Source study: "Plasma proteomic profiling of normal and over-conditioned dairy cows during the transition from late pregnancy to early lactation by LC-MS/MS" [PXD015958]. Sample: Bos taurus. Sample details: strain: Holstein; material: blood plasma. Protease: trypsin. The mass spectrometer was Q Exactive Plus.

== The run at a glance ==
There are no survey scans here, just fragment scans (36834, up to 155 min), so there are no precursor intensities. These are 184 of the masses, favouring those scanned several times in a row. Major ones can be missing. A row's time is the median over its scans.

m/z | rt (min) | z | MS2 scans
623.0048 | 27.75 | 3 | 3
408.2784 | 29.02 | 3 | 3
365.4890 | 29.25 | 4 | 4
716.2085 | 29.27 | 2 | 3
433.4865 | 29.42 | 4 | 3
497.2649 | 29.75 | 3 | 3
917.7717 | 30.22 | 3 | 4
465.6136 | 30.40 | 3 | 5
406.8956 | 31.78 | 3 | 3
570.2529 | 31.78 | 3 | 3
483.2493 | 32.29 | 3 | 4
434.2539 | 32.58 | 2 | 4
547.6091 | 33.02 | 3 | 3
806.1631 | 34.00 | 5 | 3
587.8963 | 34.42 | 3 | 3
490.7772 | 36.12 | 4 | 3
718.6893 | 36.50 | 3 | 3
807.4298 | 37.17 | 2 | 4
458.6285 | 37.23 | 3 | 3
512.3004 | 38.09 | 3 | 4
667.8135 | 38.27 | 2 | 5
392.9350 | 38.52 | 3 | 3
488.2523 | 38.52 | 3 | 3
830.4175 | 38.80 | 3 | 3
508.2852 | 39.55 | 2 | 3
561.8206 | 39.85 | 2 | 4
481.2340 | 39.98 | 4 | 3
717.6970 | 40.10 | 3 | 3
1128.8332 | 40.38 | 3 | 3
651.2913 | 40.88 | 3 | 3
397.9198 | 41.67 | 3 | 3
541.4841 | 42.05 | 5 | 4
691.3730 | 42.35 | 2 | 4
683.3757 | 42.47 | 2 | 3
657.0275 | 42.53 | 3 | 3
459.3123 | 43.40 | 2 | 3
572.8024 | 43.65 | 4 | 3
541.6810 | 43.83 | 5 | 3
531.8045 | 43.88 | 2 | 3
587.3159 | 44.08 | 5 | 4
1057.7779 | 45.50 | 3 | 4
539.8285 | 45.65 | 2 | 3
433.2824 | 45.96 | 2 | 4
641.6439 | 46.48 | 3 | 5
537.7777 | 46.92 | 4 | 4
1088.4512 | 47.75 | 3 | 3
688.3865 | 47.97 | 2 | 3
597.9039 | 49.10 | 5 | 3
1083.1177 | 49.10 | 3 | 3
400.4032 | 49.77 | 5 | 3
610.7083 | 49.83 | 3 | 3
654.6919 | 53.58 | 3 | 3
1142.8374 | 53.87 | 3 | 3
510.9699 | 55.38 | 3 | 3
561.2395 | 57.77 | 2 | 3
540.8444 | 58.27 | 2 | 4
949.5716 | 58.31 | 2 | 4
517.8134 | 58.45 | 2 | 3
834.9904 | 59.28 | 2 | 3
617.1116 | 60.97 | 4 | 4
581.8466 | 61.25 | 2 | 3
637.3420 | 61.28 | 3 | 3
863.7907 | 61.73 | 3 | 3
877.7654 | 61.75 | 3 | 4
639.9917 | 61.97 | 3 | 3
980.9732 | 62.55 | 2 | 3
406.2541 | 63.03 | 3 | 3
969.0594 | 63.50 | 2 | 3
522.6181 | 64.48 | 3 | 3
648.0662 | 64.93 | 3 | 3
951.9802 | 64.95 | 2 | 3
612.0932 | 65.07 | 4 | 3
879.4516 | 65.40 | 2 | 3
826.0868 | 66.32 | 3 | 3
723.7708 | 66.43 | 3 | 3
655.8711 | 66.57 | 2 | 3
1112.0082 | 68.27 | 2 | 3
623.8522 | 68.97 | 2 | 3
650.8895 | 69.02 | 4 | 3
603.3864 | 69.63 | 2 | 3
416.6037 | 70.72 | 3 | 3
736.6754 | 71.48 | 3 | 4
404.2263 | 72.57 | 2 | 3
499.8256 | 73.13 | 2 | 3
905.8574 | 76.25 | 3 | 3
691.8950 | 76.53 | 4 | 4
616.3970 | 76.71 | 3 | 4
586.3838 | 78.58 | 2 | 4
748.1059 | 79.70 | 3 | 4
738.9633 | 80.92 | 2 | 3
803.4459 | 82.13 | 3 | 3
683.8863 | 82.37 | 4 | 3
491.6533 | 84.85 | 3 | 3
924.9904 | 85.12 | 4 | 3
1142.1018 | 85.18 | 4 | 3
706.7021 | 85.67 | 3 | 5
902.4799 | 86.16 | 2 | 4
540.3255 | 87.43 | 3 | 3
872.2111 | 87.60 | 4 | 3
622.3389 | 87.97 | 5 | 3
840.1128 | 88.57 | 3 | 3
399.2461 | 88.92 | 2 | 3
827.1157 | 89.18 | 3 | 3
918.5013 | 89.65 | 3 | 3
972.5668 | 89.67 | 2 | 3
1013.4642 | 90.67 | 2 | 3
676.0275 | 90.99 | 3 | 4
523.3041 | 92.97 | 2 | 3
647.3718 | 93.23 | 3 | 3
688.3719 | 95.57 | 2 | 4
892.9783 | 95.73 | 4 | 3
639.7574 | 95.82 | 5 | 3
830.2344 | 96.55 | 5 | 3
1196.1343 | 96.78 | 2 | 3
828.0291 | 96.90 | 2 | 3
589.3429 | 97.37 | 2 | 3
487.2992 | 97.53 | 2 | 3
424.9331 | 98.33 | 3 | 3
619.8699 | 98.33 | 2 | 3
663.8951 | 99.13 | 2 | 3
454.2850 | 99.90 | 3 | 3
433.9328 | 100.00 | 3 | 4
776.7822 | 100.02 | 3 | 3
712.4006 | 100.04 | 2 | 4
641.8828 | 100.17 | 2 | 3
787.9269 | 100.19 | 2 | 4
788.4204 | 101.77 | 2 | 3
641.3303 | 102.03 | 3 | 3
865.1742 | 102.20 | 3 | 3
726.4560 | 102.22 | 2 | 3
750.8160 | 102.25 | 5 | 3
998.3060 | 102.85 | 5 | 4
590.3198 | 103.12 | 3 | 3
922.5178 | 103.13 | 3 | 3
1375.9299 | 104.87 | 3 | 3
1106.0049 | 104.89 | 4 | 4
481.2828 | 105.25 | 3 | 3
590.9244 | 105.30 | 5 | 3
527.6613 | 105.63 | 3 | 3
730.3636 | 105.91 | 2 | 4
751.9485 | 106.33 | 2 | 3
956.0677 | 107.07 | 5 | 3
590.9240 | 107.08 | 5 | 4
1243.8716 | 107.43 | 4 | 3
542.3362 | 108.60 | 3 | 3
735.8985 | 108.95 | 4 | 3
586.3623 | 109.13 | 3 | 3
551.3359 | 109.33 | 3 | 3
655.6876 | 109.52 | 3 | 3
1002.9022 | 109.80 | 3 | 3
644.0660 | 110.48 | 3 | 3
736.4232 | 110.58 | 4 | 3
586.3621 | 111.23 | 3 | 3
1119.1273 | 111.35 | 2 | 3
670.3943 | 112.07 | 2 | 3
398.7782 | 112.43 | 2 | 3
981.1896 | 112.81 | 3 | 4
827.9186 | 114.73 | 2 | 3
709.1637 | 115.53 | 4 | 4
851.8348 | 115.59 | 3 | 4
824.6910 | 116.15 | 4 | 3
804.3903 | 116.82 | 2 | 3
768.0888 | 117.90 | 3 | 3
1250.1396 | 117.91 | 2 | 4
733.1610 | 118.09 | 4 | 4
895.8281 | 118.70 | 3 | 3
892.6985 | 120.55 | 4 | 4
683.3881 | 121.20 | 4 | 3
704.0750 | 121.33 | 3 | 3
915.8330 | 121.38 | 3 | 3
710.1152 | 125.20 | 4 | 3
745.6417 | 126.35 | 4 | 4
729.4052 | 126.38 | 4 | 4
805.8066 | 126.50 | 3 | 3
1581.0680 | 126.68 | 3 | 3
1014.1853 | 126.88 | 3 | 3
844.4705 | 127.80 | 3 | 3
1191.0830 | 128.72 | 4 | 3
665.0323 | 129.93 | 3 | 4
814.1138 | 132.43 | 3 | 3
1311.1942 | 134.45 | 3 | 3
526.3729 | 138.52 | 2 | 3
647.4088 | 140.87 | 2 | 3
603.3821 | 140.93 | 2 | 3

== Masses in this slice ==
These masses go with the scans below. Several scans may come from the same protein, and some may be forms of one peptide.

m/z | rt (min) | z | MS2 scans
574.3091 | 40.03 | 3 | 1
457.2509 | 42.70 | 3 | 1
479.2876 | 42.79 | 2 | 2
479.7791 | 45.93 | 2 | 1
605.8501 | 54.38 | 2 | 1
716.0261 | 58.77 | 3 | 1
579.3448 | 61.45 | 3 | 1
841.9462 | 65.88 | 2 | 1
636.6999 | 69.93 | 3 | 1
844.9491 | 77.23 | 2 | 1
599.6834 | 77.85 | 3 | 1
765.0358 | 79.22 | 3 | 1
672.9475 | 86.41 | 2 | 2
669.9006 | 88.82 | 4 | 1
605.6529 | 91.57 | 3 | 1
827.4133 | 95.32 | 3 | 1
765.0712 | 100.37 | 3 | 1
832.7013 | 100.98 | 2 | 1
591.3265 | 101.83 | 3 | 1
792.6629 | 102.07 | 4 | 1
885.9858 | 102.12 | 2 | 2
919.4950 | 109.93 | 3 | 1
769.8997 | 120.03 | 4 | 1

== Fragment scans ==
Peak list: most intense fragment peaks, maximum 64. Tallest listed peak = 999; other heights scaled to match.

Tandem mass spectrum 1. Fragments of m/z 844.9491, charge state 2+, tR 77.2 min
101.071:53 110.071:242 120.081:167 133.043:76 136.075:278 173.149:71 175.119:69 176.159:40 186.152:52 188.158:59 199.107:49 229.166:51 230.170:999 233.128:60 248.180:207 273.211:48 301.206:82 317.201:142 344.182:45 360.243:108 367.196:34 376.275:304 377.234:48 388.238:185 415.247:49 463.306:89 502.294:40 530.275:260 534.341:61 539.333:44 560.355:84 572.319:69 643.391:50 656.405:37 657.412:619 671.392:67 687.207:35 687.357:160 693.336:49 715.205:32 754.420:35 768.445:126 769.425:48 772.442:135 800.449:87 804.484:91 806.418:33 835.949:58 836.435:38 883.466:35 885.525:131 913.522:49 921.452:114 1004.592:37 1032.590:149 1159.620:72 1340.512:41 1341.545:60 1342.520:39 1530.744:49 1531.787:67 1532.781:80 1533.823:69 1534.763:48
Sequence: [TMT6plex]-ANDYLDSFASK[TMT6plex]
Confidence in the match: 99%
Other possibilities: none in contention
Assigned peaks: 120.081 -> immonium F | 136.075 -> immonium Y | 230.170 -> whole tag | 273.211 -> a1 | 301.206 -> b1 | 376.275 -> y1 | 415.247 -> b2 | 463.306 -> y2 | 530.275 -> b3 | 534.341 -> y3 | 693.336 -> b4 | 768.445 -> y5 | 806.418 -> b5 | 835.949 -> parent-H2O++ | 836.435 -> parent-NH3++ | 883.466 -> y6 | 921.452 -> b6 | 1159.620 -> y8

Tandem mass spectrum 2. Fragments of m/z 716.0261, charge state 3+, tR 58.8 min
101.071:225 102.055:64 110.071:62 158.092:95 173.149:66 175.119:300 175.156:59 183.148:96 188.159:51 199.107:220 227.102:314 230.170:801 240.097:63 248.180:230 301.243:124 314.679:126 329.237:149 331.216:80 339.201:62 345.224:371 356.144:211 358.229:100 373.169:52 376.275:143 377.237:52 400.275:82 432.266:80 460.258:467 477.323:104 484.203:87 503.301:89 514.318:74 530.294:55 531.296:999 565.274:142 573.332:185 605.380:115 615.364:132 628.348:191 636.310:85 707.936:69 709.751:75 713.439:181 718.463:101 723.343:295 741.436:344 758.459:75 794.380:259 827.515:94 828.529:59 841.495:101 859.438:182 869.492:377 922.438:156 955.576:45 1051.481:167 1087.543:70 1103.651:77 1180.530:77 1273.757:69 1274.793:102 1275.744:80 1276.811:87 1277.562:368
Sequence: [TMT6plex]-TEAPIQPEEQASASMTAR
Confidence in the match: 99%
Other possibilities: none in contention
Assigned peaks: 101.071 -> immonium Q | 102.055 -> immonium E | 158.092 -> y1-NH3 | 175.119 -> y1 | 199.107 -> int(PE-CO) | 227.102 -> int(PE) | 230.170 -> whole tag | 331.216 -> b1 | 339.201 -> int(PIQ) | 356.144 -> int(PEE) | 432.266 -> a2 | 460.258 -> b2 | 484.203 -> int(QPEE) | 503.301 -> a3 | 531.296 -> b3 | 565.274 -> y5 | 628.348 -> b4 | 636.310 -> y6 | 713.439 -> a5 | 723.343 -> y7 | 741.436 -> b5 | 794.380 -> y8 | 841.495 -> a6 | 869.492 -> b6 | 922.438 -> y9 | 1051.481 -> y10 | 1180.530 -> y11

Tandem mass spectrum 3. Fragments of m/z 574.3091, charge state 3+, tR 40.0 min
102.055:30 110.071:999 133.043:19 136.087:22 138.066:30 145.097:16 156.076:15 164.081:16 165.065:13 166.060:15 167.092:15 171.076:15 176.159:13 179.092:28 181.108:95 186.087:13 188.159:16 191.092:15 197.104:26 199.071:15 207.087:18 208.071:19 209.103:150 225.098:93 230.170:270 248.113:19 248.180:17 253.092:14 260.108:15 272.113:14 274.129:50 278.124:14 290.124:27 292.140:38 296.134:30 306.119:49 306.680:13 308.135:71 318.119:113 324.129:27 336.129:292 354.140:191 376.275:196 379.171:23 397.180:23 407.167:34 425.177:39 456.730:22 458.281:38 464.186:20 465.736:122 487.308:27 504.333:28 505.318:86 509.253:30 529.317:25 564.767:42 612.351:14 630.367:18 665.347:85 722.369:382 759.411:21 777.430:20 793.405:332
Sequence: [TMT6plex]-K[Succinyl]ATEGQGSEQK[TMT6plex]
Confidence in the match: 40%
Other possibilities: none in contention
Assigned peaks: 102.055 -> immonium E | 230.170 -> whole tag | 306.680 -> b3-H2O++ | 376.275 -> y1 | 458.281 -> b1 | 487.308 -> y2-NH3 | 504.333 -> y2 | 529.317 -> b2 | 612.351 -> b3-H2O | 630.367 -> b3 | 759.411 -> b4 | 777.430 -> y5

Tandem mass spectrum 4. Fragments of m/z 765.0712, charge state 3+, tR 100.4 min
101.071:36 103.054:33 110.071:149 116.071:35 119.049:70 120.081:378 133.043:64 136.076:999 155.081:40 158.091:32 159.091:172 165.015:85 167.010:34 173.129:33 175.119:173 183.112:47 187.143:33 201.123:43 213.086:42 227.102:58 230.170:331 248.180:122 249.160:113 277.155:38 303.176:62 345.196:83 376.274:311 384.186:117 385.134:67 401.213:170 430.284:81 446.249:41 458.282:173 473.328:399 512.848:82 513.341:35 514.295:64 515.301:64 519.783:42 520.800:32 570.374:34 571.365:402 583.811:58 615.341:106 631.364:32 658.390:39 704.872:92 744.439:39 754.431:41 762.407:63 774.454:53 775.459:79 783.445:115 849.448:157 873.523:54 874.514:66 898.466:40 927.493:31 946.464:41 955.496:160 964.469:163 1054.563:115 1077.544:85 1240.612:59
Sequence: [TMT6plex]-DLLPDNGVYIDSFTLPER
Confidence in the match: 99%
Other possibilities: none in contention
Assigned peaks: 120.081 -> immonium F | 136.076 -> immonium Y | 158.091 -> y1-NH3 | 175.119 -> y1 | 213.086 -> int(PD) | 227.102 -> int(PE) | 230.170 -> whole tag | 249.160 -> int(YI-CO) | 277.155 -> int(YI) | 345.196 -> b1 | 384.186 -> y3-NH3 | 401.213 -> y3 | 430.284 -> a2 | 458.282 -> b2 | 514.295 -> y4 | 571.365 -> b3 | 615.341 -> y5 | 762.407 -> y6 | 783.445 -> b5 | 849.448 -> y7 | 946.464 -> y8-H2O | 964.469 -> y8 | 1077.544 -> y9 | 1240.612 -> y10

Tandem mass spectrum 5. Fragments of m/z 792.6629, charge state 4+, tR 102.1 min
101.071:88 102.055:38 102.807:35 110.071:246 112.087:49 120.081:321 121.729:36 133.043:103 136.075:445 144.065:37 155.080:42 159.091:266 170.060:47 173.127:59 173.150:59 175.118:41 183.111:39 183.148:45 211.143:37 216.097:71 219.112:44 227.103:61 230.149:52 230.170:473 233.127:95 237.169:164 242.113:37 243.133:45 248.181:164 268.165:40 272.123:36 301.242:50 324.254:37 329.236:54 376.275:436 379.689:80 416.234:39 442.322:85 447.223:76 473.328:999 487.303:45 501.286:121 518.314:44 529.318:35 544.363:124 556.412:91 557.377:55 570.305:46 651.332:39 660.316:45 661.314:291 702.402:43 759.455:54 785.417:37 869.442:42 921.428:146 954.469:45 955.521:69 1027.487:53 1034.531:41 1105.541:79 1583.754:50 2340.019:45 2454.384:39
Sequence: [TMT6plex]-GVDC[Carbamidomethyl]PYLATYVDWHFLLESQAPK[TMT6plex]
Confidence in the match: 99%
Other possibilities: none in contention
Assigned peaks: 101.071 -> immonium Q | 102.055 -> immonium E | 110.071 -> immonium H | 120.081 -> immonium F | 133.043 -> immonium C(cam) | 136.075 -> immonium Y | 159.091 -> immonium W | 216.097 -> int(SQ) | 230.170 -> whole tag | 237.169 -> y2++ | 243.133 -> int(LE) | 376.275 -> y1 | 473.328 -> y2 | 501.286 -> b3 | 544.363 -> y3 | 661.314 -> b4 | 759.455 -> y5 | 921.428 -> b6 | 1027.487 -> b15++ | 1034.531 -> b7 | 1105.541 -> b8 | 1583.754 -> b12

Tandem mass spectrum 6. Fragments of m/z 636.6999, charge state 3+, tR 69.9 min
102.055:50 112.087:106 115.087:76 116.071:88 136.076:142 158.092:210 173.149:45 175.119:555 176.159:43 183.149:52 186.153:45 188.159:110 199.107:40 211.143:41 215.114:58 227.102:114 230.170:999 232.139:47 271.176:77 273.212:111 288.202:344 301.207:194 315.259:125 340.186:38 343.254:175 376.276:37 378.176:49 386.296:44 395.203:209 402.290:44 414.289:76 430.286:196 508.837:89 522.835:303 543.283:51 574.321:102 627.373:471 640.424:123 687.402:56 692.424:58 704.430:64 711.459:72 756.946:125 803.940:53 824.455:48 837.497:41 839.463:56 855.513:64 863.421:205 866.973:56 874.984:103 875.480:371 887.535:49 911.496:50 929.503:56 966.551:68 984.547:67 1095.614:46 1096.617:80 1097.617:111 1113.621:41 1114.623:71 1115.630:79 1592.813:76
Sequence: none found

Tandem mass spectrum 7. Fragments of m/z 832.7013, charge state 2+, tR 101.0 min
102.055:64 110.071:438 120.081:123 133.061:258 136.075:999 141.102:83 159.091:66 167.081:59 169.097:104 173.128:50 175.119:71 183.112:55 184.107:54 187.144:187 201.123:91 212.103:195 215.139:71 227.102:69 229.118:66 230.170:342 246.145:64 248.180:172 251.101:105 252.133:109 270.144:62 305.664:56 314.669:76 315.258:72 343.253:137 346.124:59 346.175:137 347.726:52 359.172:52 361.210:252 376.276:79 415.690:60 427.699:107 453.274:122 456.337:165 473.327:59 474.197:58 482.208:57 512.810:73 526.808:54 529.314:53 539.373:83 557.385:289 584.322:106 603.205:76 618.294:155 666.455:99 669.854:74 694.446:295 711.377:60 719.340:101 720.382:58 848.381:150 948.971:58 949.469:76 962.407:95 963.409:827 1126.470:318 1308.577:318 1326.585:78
Sequence: none found

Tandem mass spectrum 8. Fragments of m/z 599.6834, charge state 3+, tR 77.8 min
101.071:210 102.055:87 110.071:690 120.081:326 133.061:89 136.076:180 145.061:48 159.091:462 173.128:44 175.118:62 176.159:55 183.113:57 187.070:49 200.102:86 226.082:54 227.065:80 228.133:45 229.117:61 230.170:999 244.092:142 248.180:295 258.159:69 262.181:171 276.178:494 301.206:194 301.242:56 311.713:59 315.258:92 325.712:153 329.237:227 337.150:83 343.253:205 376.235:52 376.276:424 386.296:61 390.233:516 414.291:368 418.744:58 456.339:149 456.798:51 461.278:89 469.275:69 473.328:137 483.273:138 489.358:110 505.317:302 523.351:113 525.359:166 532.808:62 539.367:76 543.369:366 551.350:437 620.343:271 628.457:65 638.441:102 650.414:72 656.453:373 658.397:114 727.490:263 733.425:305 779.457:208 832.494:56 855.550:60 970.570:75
Sequence: [TMT6plex]-ALHVEWVIDEK[TMT6plex]
Confidence in the match: 99%
Other possibilities: none in contention
Assigned peaks: 102.055 -> immonium E | 110.071 -> immonium H | 159.091 -> immonium W | 229.117 -> int(VE) | 230.170 -> whole tag | 276.178 -> b3++ | 301.206 -> b1 | 325.712 -> b4++ | 376.276 -> y1 | 386.296 -> a2 | 390.233 -> b5++ | 414.291 -> b2 | 483.273 -> b6++ | 505.317 -> y2 | 523.351 -> a3 | 532.808 -> b7++ | 551.350 -> b3 | 620.343 -> y3 | 650.414 -> b4 | 733.425 -> y4 | 779.457 -> b5 | 832.494 -> y5

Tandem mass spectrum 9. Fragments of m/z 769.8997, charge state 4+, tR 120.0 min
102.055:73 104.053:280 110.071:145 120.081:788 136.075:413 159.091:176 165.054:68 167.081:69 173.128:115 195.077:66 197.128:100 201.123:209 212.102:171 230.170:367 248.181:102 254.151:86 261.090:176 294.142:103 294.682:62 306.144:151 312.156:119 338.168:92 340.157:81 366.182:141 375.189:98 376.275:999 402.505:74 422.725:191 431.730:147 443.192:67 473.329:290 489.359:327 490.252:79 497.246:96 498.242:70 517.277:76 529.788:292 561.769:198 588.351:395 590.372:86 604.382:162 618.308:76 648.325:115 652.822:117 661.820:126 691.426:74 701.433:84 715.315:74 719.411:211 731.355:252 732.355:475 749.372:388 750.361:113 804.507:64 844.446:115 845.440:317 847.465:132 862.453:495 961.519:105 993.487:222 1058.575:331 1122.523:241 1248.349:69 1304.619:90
Sequence: [TMT6plex]-DATMTIMEISLLTGFYPNQDDLK[TMT6plex] at M+2
Confidence in the match: 99%
Other possibilities: none in contention
Assigned peaks: 102.055 -> immonium E | 104.053 -> immonium M | 120.081 -> immonium F | 136.075 -> immonium Y | 173.128 -> int(IS-CO) | 201.123 -> int(IS) | 212.102 -> int(PN) | 230.170 -> whole tag | 261.090 -> int(ME) | 306.144 -> int(TGF) | 376.275 -> y1 | 489.359 -> y2 | 517.277 -> b3 | 529.788 -> y7++ | 604.382 -> y3 | 648.325 -> b4 | 719.411 -> y4 | 731.355 -> b5-H2O | 732.355 -> b5-H2O iso1 | 749.372 -> b5 | 844.446 -> b6-H2O | 847.465 -> y5 | 862.453 -> b6 | 961.519 -> y6 | 993.487 -> b7 | 1058.575 -> y7 | 1122.523 -> b8 | 1304.619 -> b10-H2O

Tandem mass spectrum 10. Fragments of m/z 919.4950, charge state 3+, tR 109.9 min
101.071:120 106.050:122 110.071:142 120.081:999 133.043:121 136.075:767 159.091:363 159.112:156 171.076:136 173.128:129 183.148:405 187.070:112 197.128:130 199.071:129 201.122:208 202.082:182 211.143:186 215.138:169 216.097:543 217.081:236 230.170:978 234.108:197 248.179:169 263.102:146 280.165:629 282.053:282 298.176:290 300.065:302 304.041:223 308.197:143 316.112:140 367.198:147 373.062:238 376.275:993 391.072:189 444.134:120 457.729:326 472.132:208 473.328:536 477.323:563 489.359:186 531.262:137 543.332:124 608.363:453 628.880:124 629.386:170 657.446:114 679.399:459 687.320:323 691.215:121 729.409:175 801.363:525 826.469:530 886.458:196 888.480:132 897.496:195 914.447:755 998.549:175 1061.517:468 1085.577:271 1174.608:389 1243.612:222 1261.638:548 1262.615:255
Sequence: [TMT6plex]-NNNDNIFLSPLSISTAFAMTK[TMT6plex]
Confidence in the match: 99%
Other possibilities: none in contention
Assigned peaks: 120.081 -> immonium F | 173.128 -> int(LS-CO) | 183.148 -> int(PL-CO) | 201.122 -> int(LS) | 211.143 -> int(PL) | 230.170 -> whole tag | 280.165 -> int(LSP-H2O) | 298.176 -> int(LSP) | 376.275 -> y1 | 477.323 -> y2 | 608.363 -> y3 | 679.399 -> y4 | 687.320 -> b4 | 801.363 -> b5 | 826.469 -> y5 | 886.458 -> a6 | 897.496 -> y6 | 914.447 -> b6 | 998.549 -> y7 | 1061.517 -> b7 | 1085.577 -> y8 | 1174.608 -> b8 | 1243.612 -> b9-H2O | 1261.638 -> b9

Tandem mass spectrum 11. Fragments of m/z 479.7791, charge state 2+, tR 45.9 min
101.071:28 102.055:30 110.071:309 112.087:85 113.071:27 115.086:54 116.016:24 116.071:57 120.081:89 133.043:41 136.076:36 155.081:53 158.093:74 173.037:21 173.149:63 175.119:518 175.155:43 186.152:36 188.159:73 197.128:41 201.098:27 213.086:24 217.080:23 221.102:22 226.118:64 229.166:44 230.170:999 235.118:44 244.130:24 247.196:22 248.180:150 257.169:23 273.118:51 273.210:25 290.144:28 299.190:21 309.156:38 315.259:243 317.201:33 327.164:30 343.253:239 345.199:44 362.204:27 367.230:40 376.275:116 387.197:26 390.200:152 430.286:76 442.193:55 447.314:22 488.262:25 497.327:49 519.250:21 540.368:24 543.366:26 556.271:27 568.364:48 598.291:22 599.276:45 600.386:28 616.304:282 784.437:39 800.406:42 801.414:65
Sequence: [TMT6plex]-IPGATN[Deamidated]R
Confidence in the match: 99%
Other possibilities: none in contention
Assigned peaks: 112.087 -> immonium R-NH3 | 158.093 -> y1-NH3 | 175.119 -> y1 | 226.118 -> int(PGA) | 230.170 -> whole tag | 273.118 -> y2-NH3 | 290.144 -> y2 | 315.259 -> a1 | 327.164 -> int(PGAT) | 343.253 -> b1 | 442.193 -> int(PGATN[Deamidated]) | 497.327 -> b3 | 519.250 -> y5 | 540.368 -> a4 | 568.364 -> b4 | 598.291 -> y6-H2O | 599.276 -> y6-NH3 | 616.304 -> y6 | 784.437 -> b6

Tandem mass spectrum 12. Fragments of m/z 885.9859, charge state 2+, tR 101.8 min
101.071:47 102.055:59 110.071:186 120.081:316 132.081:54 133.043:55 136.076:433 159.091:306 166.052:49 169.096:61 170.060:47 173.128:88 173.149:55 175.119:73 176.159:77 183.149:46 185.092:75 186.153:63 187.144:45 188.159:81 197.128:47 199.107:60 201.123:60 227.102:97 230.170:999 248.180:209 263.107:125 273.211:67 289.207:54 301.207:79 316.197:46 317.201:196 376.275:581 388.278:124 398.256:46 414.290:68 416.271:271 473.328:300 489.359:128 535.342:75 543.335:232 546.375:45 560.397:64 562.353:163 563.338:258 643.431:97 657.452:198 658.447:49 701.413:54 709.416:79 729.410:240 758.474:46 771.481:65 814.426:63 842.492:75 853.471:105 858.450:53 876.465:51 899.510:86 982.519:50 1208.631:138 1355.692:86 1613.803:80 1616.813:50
Sequence: [TMT6plex]-SVFPESWFWK[TMT6plex]
Confidence in the match: 99%
Other possibilities: none in contention
Assigned peaks: 102.055 -> immonium E | 120.081 -> immonium F | 159.091 -> immonium W | 230.170 -> whole tag | 289.207 -> a1 | 317.201 -> b1 | 376.275 -> y1 | 388.278 -> a2 | 398.256 -> b2-H2O | 416.271 -> b2 | 535.342 -> a3 | 562.353 -> y2 | 563.338 -> b3 | 709.416 -> y3 | 858.450 -> b6-H2O | 876.465 -> b6 | 982.519 -> y5 | 1208.631 -> y7 | 1355.692 -> y8

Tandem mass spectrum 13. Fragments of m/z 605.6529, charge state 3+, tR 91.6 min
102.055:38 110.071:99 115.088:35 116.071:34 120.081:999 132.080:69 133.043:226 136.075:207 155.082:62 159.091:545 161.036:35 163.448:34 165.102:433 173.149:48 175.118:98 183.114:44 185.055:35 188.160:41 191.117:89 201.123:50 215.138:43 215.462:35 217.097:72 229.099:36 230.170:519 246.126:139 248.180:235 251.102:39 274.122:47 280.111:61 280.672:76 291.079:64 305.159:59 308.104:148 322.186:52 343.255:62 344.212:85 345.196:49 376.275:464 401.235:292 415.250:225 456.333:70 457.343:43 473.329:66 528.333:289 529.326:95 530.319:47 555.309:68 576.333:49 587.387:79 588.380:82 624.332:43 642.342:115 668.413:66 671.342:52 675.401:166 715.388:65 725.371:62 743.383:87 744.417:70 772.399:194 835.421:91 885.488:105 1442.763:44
Sequence: [TMT6plex]-GNPGSTWLTSYVFR at M+1
Confidence in the match: 99%
Other possibilities: none in contention
Assigned peaks: 120.081 -> immonium F | 136.075 -> immonium Y | 159.091 -> immonium W | 175.118 -> y1 | 230.170 -> whole tag | 305.159 -> y2-NH3 | 322.186 -> y2 | 401.235 -> b2 | 555.309 -> b4 | 624.332 -> b5-H2O | 642.342 -> b5 | 671.342 -> y5 | 725.371 -> b6-H2O | 743.383 -> b6 | 772.399 -> y6 | 885.488 -> y7

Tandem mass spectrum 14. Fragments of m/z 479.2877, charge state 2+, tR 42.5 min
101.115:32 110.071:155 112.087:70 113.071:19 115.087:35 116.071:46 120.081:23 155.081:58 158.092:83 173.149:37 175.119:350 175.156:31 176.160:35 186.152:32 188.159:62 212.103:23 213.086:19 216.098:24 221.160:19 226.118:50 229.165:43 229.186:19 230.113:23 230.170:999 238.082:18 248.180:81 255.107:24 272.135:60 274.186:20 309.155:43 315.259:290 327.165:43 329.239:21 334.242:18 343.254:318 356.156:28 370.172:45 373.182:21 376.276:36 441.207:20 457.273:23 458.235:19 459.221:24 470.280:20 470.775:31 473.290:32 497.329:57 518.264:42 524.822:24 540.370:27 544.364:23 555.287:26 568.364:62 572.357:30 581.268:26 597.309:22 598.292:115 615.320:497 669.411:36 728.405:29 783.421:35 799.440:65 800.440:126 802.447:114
Relative to scan 11, this peptide measures about 0.98 Da lighter. Recurring here: that scan's b1, b3, b4 and y1. Shifted by that mass: that scan's y5 to 518.264, y6 to 615.320.
Sequence: [TMT6plex]-IPGATNR
Confidence in the match: 99%
Other possibilities: none in contention
Assigned peaks: 112.087 -> immonium R-NH3 | 155.081 -> int(PG) | 158.092 -> y1-NH3 | 175.119 -> y1 | 212.103 -> int(GAT-H2O) | 216.098 -> int(TN) | 226.118 -> int(PGA) | 230.113 -> int(GAT) | 230.170 -> whole tag | 272.135 -> y2-NH3 | 315.259 -> a1 | 327.165 -> int(PGAT) | 343.254 -> b1 | 373.182 -> y3-NH3 | 441.207 -> int(PGATN) | 470.280 -> parent-H2O++ | 470.775 -> parent-NH3++ | 497.329 -> b3 | 518.264 -> y5 | 540.370 -> a4 | 568.364 -> b4 | 597.309 -> y6-H2O | 598.292 -> y6-NH3 | 615.320 -> y6 | 669.411 -> b5

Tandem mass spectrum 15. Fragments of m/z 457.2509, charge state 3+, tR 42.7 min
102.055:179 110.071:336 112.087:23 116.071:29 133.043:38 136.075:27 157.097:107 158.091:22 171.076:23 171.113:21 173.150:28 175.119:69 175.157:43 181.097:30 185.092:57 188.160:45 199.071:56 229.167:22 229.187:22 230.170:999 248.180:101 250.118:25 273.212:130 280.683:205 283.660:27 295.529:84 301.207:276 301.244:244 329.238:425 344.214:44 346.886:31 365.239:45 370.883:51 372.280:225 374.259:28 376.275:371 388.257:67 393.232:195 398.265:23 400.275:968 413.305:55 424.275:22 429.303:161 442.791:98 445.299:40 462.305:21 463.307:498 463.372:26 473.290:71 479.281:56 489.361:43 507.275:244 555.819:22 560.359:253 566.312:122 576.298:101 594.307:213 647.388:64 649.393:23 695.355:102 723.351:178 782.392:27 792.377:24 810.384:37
Sequence: [TMT6plex]-YNSESPSK[TMT6plex]
Confidence in the match: 99%
Other possibilities: none in contention
Assigned peaks: 102.055 -> immonium E | 136.075 -> immonium Y | 230.170 -> whole tag | 280.683 -> y3++ | 365.239 -> a1 | 376.275 -> y1 | 393.232 -> b1 | 445.299 -> y2-H2O | 463.307 -> y2 | 479.281 -> a2 | 507.275 -> b2 | 560.359 -> y3 | 566.312 -> a3 | 576.298 -> b3-H2O | 594.307 -> b3 | 647.388 -> y4 | 695.355 -> a4 | 723.351 -> b4 | 782.392 -> a5 | 792.377 -> b5-H2O | 810.384 -> b5

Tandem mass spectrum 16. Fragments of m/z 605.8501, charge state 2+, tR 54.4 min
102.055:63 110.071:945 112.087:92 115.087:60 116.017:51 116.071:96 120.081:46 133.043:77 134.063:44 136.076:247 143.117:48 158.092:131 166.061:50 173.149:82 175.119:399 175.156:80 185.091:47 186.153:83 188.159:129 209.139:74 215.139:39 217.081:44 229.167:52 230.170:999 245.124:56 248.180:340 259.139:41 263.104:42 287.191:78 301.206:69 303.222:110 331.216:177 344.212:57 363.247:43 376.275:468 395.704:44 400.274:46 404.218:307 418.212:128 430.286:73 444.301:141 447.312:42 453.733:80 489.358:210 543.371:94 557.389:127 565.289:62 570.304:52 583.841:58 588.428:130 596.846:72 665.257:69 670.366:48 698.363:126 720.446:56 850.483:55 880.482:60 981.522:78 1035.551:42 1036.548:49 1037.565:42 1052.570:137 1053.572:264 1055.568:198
Sequence: [TMT6plex]-C[Propionamide]SYLLRR
Confidence in the match: 90%
Other possibilities: none in contention
Assigned peaks: 112.087 -> immonium R-NH3 | 136.076 -> immonium Y | 158.092 -> y1-NH3 | 175.119 -> y1 | 230.170 -> whole tag | 331.216 -> y2 | 404.218 -> b1 | 444.301 -> y3 | 557.389 -> y4 | 596.846 -> parent-H2O++ | 720.446 -> y5 | 880.482 -> b5

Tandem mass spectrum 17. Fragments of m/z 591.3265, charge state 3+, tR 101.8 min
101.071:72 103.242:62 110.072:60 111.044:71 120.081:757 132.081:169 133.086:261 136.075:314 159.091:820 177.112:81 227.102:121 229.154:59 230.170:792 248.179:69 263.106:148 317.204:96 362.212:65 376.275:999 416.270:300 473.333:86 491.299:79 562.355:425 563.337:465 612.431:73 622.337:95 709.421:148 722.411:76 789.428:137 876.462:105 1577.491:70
Sequence: [TMT6plex]-SVFPESWFWK[TMT6plex] at M+1
Confidence in the match: 99%
Other possibilities: none in contention
Assigned peaks: 120.081 -> immonium F | 159.091 -> immonium W | 227.102 -> int(PE) | 230.170 -> whole tag | 317.204 -> b1 | 376.275 -> y1 | 416.270 -> b2 | 562.355 -> y2 | 563.337 -> b3 | 709.421 -> y3 | 789.428 -> b5 | 876.462 -> b6

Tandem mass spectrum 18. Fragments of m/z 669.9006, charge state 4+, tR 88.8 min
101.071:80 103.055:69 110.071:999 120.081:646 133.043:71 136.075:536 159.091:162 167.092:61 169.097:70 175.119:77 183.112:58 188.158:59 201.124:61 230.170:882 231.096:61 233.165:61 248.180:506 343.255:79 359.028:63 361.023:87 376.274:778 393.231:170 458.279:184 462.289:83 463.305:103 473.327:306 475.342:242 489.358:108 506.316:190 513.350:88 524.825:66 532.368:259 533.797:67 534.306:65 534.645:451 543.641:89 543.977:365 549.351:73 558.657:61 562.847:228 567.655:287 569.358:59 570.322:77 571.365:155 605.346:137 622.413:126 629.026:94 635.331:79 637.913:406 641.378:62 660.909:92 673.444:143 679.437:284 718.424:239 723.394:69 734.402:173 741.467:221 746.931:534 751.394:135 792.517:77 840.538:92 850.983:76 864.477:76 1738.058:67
Sequence: [TMT6plex]-YIFNK[TMT6plex]PVDGHALAIFGVK[TMT6plex]
Confidence in the match: 99%
Other possibilities: none in contention
Assigned peaks: 110.071 -> immonium H | 120.081 -> immonium F | 136.075 -> immonium Y | 230.170 -> whole tag | 376.274 -> y1 | 393.231 -> b1 | 475.342 -> y2 | 506.316 -> b2 | 532.368 -> y3 | 543.977 -> b10+++ | 562.847 -> b5++ | 567.655 -> b11+++ | 569.358 -> int(NK[TMT6plex]P) | 605.346 -> b12+++ | 629.026 -> b13+++ | 660.909 -> b7++ | 679.437 -> y4 | 718.424 -> b8++ | 746.931 -> b9++ | 792.517 -> y5 | 850.983 -> b11++

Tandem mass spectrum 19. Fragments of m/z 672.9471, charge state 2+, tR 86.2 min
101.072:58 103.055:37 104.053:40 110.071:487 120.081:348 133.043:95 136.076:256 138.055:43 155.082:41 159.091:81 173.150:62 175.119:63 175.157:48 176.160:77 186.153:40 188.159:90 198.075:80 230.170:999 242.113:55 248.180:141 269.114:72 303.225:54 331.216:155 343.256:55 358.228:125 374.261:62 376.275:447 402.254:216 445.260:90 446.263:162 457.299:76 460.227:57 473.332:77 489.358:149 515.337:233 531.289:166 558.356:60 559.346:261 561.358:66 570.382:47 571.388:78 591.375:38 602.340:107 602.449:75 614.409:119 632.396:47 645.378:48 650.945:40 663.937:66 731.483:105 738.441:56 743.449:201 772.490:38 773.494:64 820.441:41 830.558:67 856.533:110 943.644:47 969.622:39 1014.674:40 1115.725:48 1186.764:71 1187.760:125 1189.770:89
Sequence: [TMT6plex]-ATILDIIK[TMT6plex]
Confidence in the match: 75%
Other possibilities: [TMT6plex]-TAILDIIK[TMT6plex], probability 20%
The order of two neighbouring residues is in doubt.
Assigned peaks, assuming the first: 230.170 -> whole tag | 374.261 -> a2 | 376.275 -> y1 | 402.254 -> b2 | 489.358 -> y2 | 515.337 -> b3 | 602.449 -> y3 | 663.937 -> parent-H2O++ | 743.449 -> b5 | 830.558 -> y5 | 856.533 -> b6 | 943.644 -> y6 | 969.622 -> b7

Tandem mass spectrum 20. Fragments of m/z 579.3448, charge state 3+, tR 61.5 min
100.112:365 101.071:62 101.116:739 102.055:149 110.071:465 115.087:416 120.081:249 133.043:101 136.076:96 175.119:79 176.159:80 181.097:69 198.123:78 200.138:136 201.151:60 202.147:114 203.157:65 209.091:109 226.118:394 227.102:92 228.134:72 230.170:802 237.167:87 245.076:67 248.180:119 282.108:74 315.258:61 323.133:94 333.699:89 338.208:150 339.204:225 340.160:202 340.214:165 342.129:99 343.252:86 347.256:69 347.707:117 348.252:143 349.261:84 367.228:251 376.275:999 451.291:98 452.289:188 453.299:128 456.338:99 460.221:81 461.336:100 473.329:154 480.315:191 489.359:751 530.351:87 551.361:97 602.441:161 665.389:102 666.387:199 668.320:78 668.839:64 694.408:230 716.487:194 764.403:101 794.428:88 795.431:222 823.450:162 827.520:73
Sequence: [TMT6plex]-HLADEPQNLIK[TMT6plex]
Confidence in the match: 75%
Other possibilities: none in contention
Assigned peaks: 101.071 -> immonium Q | 102.055 -> immonium E | 110.071 -> immonium H | 230.170 -> whole tag | 333.699 -> b4++ | 340.160 -> int(PQN) | 342.129 -> int(DEP) | 367.228 -> b1 | 376.275 -> y1 | 480.315 -> b2 | 489.359 -> y2 | 551.361 -> b3 | 602.441 -> y3 | 666.387 -> b4 | 716.487 -> y4 | 795.431 -> b5 | 827.520 -> y5-NH3

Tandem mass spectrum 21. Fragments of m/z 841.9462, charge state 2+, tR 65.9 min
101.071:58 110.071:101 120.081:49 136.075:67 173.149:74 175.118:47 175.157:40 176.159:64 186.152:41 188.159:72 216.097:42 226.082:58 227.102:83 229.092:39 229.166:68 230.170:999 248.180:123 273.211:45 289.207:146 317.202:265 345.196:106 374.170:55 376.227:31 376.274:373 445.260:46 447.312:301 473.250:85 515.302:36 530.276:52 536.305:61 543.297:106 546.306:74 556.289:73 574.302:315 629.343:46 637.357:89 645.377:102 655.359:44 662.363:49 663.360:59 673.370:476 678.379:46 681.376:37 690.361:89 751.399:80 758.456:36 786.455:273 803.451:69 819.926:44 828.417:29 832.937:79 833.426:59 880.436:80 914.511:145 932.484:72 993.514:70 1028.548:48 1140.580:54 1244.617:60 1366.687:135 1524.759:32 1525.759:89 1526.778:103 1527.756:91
Sequence: [TMT6plex]-SPEFLENTC[Carbamidomethyl]K[TMT6plex]
Confidence in the match: 99%
Other possibilities: none in contention
Assigned peaks: 120.081 -> immonium F | 230.170 -> whole tag | 289.207 -> a1 | 317.202 -> b1 | 374.170 -> int(PEF) | 376.274 -> y1 | 515.302 -> a3 | 536.305 -> y2 | 543.297 -> b3 | 637.357 -> y3 | 690.361 -> b4 | 751.399 -> y4 | 803.451 -> b5 | 832.937 -> parent-H2O++ | 833.426 -> parent-NH3++ | 880.436 -> y5 | 932.484 -> b6 | 993.514 -> y6 | 1140.580 -> y7 | 1366.687 -> y9

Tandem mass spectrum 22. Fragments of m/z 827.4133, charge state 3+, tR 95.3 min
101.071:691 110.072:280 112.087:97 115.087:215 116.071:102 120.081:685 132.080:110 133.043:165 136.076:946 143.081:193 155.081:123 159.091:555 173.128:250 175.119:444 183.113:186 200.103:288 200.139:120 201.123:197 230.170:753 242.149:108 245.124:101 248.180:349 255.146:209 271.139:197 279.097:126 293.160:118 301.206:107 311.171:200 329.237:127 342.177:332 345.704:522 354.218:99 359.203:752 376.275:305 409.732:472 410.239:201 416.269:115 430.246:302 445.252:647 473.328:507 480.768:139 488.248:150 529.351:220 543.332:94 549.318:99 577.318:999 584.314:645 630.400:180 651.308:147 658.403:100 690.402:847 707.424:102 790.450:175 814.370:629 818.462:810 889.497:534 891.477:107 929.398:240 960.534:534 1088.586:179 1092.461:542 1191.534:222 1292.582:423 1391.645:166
Sequence: [TMT6plex]-AEFLQAAQVTVYDYYEPSR at M+1
Confidence in the match: 98%
Other possibilities: none in contention
Assigned peaks: 101.071 -> immonium Q | 112.087 -> immonium R-NH3 | 115.087 -> int(AA-CO) | 120.081 -> immonium F | 136.076 -> immonium Y | 143.081 -> int(AA) | 173.128 -> int(VT-CO) | 175.119 -> y1 | 183.113 -> int(VT-H2O) | 200.103 -> int(QA) | 201.123 -> int(VT) | 230.170 -> whole tag | 242.149 -> int(LQ) | 245.124 -> y2-NH3 | 271.139 -> int(QAA) | 279.097 -> int(YD) | 301.206 -> b1 | 342.177 -> y3-NH3 | 359.203 -> y3 | 430.246 -> b2 | 488.248 -> y4 | 549.318 -> a3 | 577.318 -> b3 | 651.308 -> y5 | 690.402 -> b4 | 814.370 -> y6 | 818.462 -> b5 | 889.497 -> b6 | 929.398 -> y7 | 960.534 -> b7 | 1088.586 -> b8 | 1092.461 -> y8 | 1191.534 -> y9 | 1292.582 -> y10 | 1391.645 -> y11

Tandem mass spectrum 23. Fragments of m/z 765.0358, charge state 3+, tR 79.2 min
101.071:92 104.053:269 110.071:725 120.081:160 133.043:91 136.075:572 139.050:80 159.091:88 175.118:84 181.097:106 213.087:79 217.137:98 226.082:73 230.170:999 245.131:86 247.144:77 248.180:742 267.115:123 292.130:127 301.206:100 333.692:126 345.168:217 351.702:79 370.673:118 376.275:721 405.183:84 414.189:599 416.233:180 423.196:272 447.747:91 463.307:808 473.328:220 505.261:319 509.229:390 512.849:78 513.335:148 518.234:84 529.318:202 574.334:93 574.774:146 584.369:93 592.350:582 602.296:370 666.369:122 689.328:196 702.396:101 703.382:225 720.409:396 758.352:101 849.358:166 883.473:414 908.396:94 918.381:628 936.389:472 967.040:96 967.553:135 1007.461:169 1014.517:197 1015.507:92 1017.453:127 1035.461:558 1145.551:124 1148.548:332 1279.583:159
Sequence: [TMT6plex]-ADGESC[Carbamidomethyl]SVLMMYQESK[TMT6plex]
Confidence in the match: 99%
Other possibilities: none in contention
Assigned peaks: 101.071 -> immonium Q | 104.053 -> immonium M | 133.043 -> immonium C(cam) | 136.075 -> immonium Y | 217.137 -> int(LM-CO) | 230.170 -> whole tag | 245.131 -> int(LM) | 292.130 -> int(YQ) | 301.206 -> b1 | 351.702 -> y4-H2O++ | 376.275 -> y1 | 416.233 -> b2 | 463.307 -> y2 | 574.334 -> y3-H2O | 592.350 -> y3 | 602.296 -> b4 | 689.328 -> b5 | 702.396 -> y4-H2O | 703.382 -> y4-NH3 | 720.409 -> y4 | 849.358 -> b6 | 883.473 -> y5 | 908.396 -> a7 | 918.381 -> b7-H2O | 936.389 -> b7 | 1007.461 -> a8 | 1014.517 -> y6 | 1017.453 -> b8-H2O | 1035.461 -> b8 | 1145.551 -> y7 | 1148.548 -> b9 | 1279.583 -> b10

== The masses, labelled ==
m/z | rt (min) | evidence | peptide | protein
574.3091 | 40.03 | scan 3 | [TMT6plex]-K[Succinyl]ATEGQGSEQK[TMT6plex] (only a guess) | SERPINC1, if the peptide is right
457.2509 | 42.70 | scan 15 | [TMT6plex]-YNSESPSK[TMT6plex] | FETUB
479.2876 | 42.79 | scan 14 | [TMT6plex]-IPGATNR | SERPINC1
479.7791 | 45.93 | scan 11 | [TMT6plex]-IPGATN[Deamidated]R | SERPINC1
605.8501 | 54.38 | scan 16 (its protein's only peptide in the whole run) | [TMT6plex]-C[Propionamide]SYLLRR | glucuronosyltransferase (A0A3Q1MXE3) (rests on one peptide)
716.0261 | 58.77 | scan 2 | [TMT6plex]-TEAPIQPEEQASASMTAR | Complement C3 (E1B805)
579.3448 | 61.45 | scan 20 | [TMT6plex]-HLADEPQNLIK[TMT6plex] (uncertain) | -
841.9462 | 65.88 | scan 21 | [TMT6plex]-SPEFLENTC[Carbamidomethyl]K[TMT6plex] | Complement C3 (E1B805)
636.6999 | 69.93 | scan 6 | not assigned | -
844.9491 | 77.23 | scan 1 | [TMT6plex]-ANDYLDSFASK[TMT6plex] | Complement C3 (E1B805)
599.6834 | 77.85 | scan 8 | [TMT6plex]-ALHVEWVIDEK[TMT6plex] | Complement C3 (E1B805)
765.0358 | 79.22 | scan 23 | [TMT6plex]-ADGESC[Carbamidomethyl]SVLMMYQESK[TMT6plex] | SERPINC1
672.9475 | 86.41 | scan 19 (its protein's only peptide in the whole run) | [TMT6plex]-ATILDIIK[TMT6plex] (uncertain) | TSSK4, if the peptide is right (rests on one peptide)
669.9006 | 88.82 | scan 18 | [TMT6plex]-YIFNK[TMT6plex]PVDGHALAIFGVK[TMT6plex] | Complement C3 (E1B805)
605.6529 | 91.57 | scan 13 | [TMT6plex]-GNPGSTWLTSYVFR at M+1 | Complement C3 (E1B805)
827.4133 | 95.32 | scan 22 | [TMT6plex]-AEFLQAAQVTVYDYYEPSR at M+1 | Complement C3 (E1B805)
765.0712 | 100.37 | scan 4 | [TMT6plex]-DLLPDNGVYIDSFTLPER | Complement C3 (E1B805)
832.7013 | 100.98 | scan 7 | not assigned | -
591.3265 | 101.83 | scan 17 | [TMT6plex]-SVFPESWFWK[TMT6plex] at M+1 | Complement C3 (E1B805)
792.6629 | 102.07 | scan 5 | [TMT6plex]-GVDC[Carbamidomethyl]PYLATYVDWHFLLESQAPK[TMT6plex] | Primary amine oxidase, lung isozyme (O46406)
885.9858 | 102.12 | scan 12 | [TMT6plex]-SVFPESWFWK[TMT6plex] | Complement C3 (E1B805)
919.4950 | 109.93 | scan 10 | [TMT6plex]-NNNDNIFLSPLSISTAFAMTK[TMT6plex] | SERPINC1
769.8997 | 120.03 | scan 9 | [TMT6plex]-DATMTIMEISLLTGFYPNQDDLK[TMT6plex] at M+2 | Complement C3 (E1B805)

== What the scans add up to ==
- Scans 1, 2, 4, 8, 9, 12, 13, 17, 18, 21 and 22: 10 peptides of Complement C3 (LOC528040, E1B805). These scans cover residues 186-203, 263-280, 425-442, 769-778, 1066-1079, 1201-1211, 1306-1316, 1353-1362, 1397-1419 and 1468-1486 of its 1662 residues.
- Scans 10, 11, 14 and 23: 3 peptides of Antithrombin-III (SERPINC1, P41361). These scans cover residues 73-79, 104-124 and 275-290 of its 465 residues. Scan 3 may belong here too.